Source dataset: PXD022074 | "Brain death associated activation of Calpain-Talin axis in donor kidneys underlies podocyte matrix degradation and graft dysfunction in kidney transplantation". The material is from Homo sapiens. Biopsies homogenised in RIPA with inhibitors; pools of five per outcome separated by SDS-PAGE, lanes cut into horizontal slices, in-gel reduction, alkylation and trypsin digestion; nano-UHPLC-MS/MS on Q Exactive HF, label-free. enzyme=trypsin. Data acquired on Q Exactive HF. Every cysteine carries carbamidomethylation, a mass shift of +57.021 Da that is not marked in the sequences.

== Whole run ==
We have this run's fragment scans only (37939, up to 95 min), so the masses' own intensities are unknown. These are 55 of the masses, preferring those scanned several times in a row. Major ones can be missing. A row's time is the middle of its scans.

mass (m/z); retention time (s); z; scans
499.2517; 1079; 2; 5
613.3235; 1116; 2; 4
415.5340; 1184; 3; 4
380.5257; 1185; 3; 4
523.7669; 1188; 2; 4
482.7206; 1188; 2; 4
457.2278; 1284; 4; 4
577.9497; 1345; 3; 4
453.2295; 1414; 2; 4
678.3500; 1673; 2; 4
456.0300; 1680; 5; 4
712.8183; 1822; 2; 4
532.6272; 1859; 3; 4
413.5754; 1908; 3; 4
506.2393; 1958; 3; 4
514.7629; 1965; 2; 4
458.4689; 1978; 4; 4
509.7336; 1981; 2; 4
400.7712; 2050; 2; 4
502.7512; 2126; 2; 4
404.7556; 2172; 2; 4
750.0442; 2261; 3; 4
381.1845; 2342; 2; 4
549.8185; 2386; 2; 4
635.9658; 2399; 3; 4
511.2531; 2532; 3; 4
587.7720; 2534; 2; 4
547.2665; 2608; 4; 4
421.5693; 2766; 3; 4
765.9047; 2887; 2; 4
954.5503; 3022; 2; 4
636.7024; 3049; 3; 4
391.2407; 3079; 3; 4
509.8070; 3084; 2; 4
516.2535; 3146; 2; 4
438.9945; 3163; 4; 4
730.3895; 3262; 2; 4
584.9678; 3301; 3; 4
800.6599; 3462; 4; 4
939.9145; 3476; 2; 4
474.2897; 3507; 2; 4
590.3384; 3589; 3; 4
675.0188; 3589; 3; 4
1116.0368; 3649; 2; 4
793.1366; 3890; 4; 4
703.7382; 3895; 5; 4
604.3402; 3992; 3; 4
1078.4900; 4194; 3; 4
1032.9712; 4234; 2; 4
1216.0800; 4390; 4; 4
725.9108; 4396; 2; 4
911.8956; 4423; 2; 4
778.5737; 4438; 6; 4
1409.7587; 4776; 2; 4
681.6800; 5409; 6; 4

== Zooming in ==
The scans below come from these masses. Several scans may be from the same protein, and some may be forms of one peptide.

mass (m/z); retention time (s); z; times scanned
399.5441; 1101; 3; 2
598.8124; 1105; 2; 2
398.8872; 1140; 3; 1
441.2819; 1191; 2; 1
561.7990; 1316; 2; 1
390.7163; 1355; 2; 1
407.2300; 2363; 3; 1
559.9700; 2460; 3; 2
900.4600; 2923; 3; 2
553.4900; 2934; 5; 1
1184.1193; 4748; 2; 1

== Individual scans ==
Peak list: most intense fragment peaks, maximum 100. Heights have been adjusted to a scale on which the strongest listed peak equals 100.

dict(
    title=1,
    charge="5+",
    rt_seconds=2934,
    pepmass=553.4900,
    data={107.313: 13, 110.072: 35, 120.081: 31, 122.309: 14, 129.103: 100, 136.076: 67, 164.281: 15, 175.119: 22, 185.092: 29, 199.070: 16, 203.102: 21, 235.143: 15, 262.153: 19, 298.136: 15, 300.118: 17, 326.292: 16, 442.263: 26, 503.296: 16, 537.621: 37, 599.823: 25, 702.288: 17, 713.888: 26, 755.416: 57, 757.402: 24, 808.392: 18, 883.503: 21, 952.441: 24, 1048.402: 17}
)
Peak labels: 110.072: H immonium, 175.119: y(1), 185.092: int SP, 203.102: a(2), 262.153: y(2), 300.118: int PSD, 442.263: y(8)^2, 537.621: y(15)^3, 599.823: y(11)^2, 713.888: y(13)^2, 755.416: y(7), 757.402: y(14)^2, 883.503: y(8), 952.441: b(8)
Peptide: TEEIHENVISPSDLSDIKGSVLHSR via the M+1 peak, 90%

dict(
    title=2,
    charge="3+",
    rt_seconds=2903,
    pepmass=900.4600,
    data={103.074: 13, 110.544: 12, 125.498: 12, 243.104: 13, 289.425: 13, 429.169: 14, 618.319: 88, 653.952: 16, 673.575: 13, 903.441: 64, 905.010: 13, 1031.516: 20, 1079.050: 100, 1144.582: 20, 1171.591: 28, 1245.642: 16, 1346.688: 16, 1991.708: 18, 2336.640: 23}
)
Peak labels: 1031.516: y(9), 1144.582: y(10), 1245.642: y(11), 1346.688: y(12)
Peptide: CTVVVRIM(+15.99)EFTTTLLNTSPEGWK via the M+1 peak, 60%; or something else, 40%

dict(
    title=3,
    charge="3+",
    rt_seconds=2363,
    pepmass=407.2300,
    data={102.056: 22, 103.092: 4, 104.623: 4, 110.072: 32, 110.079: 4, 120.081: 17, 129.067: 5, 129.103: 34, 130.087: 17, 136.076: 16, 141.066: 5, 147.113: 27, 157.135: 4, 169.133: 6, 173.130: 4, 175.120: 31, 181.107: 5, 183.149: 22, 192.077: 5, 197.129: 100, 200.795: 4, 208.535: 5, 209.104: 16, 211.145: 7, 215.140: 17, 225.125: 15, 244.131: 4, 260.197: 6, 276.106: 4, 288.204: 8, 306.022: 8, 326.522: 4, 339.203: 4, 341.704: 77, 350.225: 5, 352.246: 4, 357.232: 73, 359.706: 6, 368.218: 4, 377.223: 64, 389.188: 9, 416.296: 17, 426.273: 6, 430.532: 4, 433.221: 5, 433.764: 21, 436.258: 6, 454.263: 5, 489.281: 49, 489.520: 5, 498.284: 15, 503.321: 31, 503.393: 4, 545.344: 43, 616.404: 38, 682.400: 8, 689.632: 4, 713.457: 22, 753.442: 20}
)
Peak labels: 102.056: E immonium, 110.072: H immonium, 175.120: y(1), 181.107: int AH-28, 197.129: a(2), 209.104: int AH, 225.125: b(2), 288.204: y(2), 341.704: y(5)^2, 368.218: y(6)-18^2, 377.223: y(6)^2, 416.296: y(3), 433.764: y(7)^2, 489.281: y(8)-18^2, 498.284: y(8)^2, 545.344: y(4), 682.400: y(5), 753.442: y(6)
Peptide: (-17.03)-QLEIAHEKLR, 99%

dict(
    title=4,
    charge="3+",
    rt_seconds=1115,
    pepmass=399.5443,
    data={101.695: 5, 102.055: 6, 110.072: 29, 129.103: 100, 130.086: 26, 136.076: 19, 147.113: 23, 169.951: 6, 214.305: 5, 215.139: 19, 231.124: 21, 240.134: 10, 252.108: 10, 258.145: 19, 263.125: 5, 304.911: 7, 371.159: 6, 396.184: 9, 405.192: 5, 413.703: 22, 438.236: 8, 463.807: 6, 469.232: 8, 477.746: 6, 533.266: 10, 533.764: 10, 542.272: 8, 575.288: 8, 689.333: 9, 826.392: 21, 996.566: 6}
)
Peak labels: 102.055: E immonium, 110.072: H immonium, 129.103: y(1)-18, 130.086: y(1)-17, 136.076: Y immonium, 147.113: y(1), 215.139: a(2), 252.108: int HN, 258.145: y(2)-17, 405.192: y(6)-17^2, 413.703: y(6)^2, 438.236: y(3), 469.232: y(7)-17^2, 477.746: y(7)^2, 533.266: y(8)-18^2, 533.764: y(8)-17^2, 542.272: y(8)^2, 575.288: y(4), 689.333: y(5), 826.392: y(6)
Peptide: IEKHNHYQK, 99%

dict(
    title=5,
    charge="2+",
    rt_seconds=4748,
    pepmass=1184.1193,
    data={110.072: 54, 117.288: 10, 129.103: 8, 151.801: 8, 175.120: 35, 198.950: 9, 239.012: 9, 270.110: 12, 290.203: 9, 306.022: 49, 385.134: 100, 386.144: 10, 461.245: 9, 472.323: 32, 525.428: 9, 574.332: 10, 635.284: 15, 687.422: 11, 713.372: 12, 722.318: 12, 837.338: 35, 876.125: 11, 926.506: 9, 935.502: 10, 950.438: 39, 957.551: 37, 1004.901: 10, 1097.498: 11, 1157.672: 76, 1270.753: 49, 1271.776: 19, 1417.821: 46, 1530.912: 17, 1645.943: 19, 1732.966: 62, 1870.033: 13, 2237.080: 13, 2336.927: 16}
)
Peak labels: 110.072: H immonium, 175.120: y(1), 270.110: b(3), 385.134: b(4), 461.245: y(5), 574.332: y(6), 635.284: b(6), 687.422: y(7), 722.318: b(7), 837.338: b(8), 926.506: y(18)-18^2, 935.502: y(18)^2, 950.438: b(9), 957.551: y(10), 1097.498: b(10), 1157.672: y(12), 1270.753: y(13), 1417.821: y(14), 1530.912: y(15), 1645.943: y(16), 1732.966: y(17), 1870.033: y(18)
Peptide: (+26.02)-DGADIHSDLFISIAQALLGGTAR, 80%; or something else, 20%

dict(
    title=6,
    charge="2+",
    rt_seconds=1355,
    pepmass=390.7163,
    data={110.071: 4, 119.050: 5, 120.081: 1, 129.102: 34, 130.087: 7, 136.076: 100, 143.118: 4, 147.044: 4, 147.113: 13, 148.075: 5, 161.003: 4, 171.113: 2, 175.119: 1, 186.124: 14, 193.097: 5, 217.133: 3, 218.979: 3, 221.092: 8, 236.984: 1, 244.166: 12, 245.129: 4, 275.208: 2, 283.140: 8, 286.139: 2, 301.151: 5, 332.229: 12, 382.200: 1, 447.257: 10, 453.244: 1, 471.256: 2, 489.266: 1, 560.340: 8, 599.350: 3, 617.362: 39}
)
Peak labels: 129.102: y(1)-18, 130.087: y(1)-17, 136.076: Y immonium, 143.118: int GL-28, 147.113: y(1), 171.113: int GL, 186.124: int GK, 193.097: a(2), 221.092: b(2), 275.208: y(2), 286.139: int GLD, 301.151: int DGK, 332.229: y(3), 382.200: p-17^2, 447.257: y(4), 560.340: y(5), 599.350: y(6)-18, 617.362: y(6)
Peptide: YGLDGKK, 99%

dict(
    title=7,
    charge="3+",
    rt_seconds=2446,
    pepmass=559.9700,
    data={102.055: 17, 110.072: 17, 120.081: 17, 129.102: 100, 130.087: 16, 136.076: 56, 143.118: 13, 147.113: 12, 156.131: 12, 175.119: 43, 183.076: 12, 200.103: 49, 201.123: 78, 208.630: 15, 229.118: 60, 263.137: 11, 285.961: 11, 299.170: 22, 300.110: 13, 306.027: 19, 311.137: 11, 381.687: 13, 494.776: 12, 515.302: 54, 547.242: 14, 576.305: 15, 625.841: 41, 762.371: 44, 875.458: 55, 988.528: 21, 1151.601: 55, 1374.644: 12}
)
Peak labels: 102.055: E immonium, 136.076: Y immonium, 175.119: y(1), 200.103: int AQ, 201.123: a(2), 229.118: b(2), 263.137: int VY, 299.170: int AQV, 381.687: y(7)^2, 494.776: y(9)^2, 547.242: y(5), 576.305: y(10)^2, 625.841: y(11)^2, 762.371: y(7), 875.458: y(8), 988.528: y(9), 1151.601: y(10)
Peptide: VEAQVYILSKEEGGR, 90%

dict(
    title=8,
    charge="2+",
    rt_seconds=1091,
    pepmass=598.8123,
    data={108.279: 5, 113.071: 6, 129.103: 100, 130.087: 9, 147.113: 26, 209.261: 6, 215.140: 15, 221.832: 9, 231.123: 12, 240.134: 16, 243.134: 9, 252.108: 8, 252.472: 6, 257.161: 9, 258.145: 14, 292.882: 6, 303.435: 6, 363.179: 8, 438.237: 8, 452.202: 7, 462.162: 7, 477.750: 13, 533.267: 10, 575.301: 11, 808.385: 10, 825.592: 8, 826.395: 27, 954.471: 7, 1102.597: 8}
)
The same neutral mass as scan 4, at another charge and at about the same time. Shared peaks include scan 4's y(1), y(3), y(4), y(6) and y(7)^2.
Peak labels: 129.103: y(1)-18, 130.087: y(1)-17, 147.113: y(1), 215.140: a(2), 243.134: b(2), 257.161: y(2)-18, 258.145: y(2)-17, 438.237: y(3), 477.750: y(7)^2, 533.267: y(8)-18^2, 575.301: y(4), 826.395: y(6)
Peptide: IEKHNHYQK, 99%

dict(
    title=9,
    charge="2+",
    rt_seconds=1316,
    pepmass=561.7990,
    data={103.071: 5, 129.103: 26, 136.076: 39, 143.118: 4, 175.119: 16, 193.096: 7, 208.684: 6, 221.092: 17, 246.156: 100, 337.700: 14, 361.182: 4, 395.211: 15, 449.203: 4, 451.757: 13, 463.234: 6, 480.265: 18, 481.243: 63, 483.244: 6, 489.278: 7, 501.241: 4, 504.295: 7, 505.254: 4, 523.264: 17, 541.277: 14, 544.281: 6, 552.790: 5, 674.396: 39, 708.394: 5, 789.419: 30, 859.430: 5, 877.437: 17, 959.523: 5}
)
Relative to scan 6, the neutral mass is about 342.17 Da heavier. Recurring here: scan 6's b(2). Shifted by that mass: that scan's y(1) to 489.278 (y(4) here), y(3) to 674.396 (y(6) here), y(4) to 789.419 (y(7) here), y(6) to 959.523 (y(9) here).
Peak labels: 136.076: Y immonium, 175.119: y(1), 193.096: a(2), 221.092: b(2), 246.156: y(2), 337.700: y(6)^2, 361.182: y(3), 395.211: y(7)^2, 449.203: b(4), 451.757: y(8)^2, 480.265: y(9)^2, 489.278: y(4), 552.790: p-18^2, 674.396: y(6), 789.419: y(7), 859.430: b(8)-18, 877.437: b(8), 959.523: y(9)
Peptide: YGLDGKKDAR, 99%

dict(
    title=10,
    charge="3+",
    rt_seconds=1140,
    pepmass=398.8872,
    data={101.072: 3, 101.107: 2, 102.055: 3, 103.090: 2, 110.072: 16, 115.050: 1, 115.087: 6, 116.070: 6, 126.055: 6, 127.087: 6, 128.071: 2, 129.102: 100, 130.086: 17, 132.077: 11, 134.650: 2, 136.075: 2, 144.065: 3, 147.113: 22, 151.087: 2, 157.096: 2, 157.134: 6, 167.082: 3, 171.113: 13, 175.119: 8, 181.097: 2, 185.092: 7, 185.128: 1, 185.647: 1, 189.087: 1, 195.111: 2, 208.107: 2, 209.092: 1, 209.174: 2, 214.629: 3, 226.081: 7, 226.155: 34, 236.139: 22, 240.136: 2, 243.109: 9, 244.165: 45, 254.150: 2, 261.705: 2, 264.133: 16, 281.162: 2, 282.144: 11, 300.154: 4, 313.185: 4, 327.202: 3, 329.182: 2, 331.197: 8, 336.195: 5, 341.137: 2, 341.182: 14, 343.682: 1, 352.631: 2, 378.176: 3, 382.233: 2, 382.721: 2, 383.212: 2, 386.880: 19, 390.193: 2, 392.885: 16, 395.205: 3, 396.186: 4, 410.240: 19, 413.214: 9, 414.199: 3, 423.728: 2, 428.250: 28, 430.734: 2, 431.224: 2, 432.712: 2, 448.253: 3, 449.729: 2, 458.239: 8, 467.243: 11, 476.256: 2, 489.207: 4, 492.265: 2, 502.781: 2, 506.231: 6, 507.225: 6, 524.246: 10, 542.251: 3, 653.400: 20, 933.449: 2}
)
Peak labels: 101.072: Q immonium, 101.107: K immonium, 102.055: E immonium, 129.102: y(1)-18, 130.086: y(1)-17, 144.065: a(1), 147.113: y(1), 157.096: y(3)-18^2, 214.629: y(4)^2, 226.155: y(2)-18, 244.165: y(2), 282.144: b(2)-18, 300.154: b(2), 313.185: y(3)-18, 327.202: y(6)^2, 331.197: y(3), 382.721: y(7)-17^2, 392.885: p-18^3, 396.186: b(3)-18, 410.240: y(4)-18, 414.199: b(3), 423.728: b(7)-18^2, 428.250: y(4), 448.253: y(8)^2, 467.243: b(8)-18^2, 524.246: b(4)-18, 542.251: b(4), 653.400: y(6)
Peptide: (+42.01)-EKNQPKPSPK, 85%; or something else, 15%

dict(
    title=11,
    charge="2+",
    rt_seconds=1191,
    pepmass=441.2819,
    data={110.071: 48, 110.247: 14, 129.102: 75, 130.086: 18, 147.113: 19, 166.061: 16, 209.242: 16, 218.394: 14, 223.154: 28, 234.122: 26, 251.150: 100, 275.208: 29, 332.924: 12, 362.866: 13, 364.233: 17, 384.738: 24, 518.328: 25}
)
Peak labels: 110.071: H immonium, 129.102: y(1)-18, 130.086: y(1)-17, 147.113: y(1), 223.154: a(2), 251.150: b(2), 275.208: y(2), 364.233: b(3), 384.738: y(6)^2, 518.328: y(4)
Peptide: LHLKDKK, 99%

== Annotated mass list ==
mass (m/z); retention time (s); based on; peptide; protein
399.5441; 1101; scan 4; IEKHNHYQK; LRPAP1
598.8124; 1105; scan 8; IEKHNHYQK; LRPAP1
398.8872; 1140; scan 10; (+42.01)-EKNQPKPSPK; LRPAP1
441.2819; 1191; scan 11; LHLKDKK; RCN2
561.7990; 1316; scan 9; YGLDGKKDAR; LRPAP1
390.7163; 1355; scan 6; YGLDGKK; LRPAP1
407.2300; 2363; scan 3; (-17.03)-QLEIAHEKLR; LRPAP1
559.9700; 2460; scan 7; VEAQVYILSKEEGGR; TUFM
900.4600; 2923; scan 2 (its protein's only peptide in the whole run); CTVVVRIM(+15.99)EFTTTLLNTSPEGWK via the M+1 peak (uncertain); PRKDC, if the peptide is right (rests on one peptide)
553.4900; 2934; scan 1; TEEIHENVISPSDLSDIKGSVLHSR via the M+1 peak; LRPAP1
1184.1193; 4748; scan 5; (+26.02)-DGADIHSDLFISIAQALLGGTAR (uncertain); DNAJA3, if the peptide is right

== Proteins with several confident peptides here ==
- Scans 1, 3, 4, 6, 8, 9 and 10: 6 peptides of Alpha-2-macroglobulin receptor-associated protein (LRPAP1, P30533). These scans cover residues 38-47, 122-131, 196-220 and 288-306 of its 357 residues.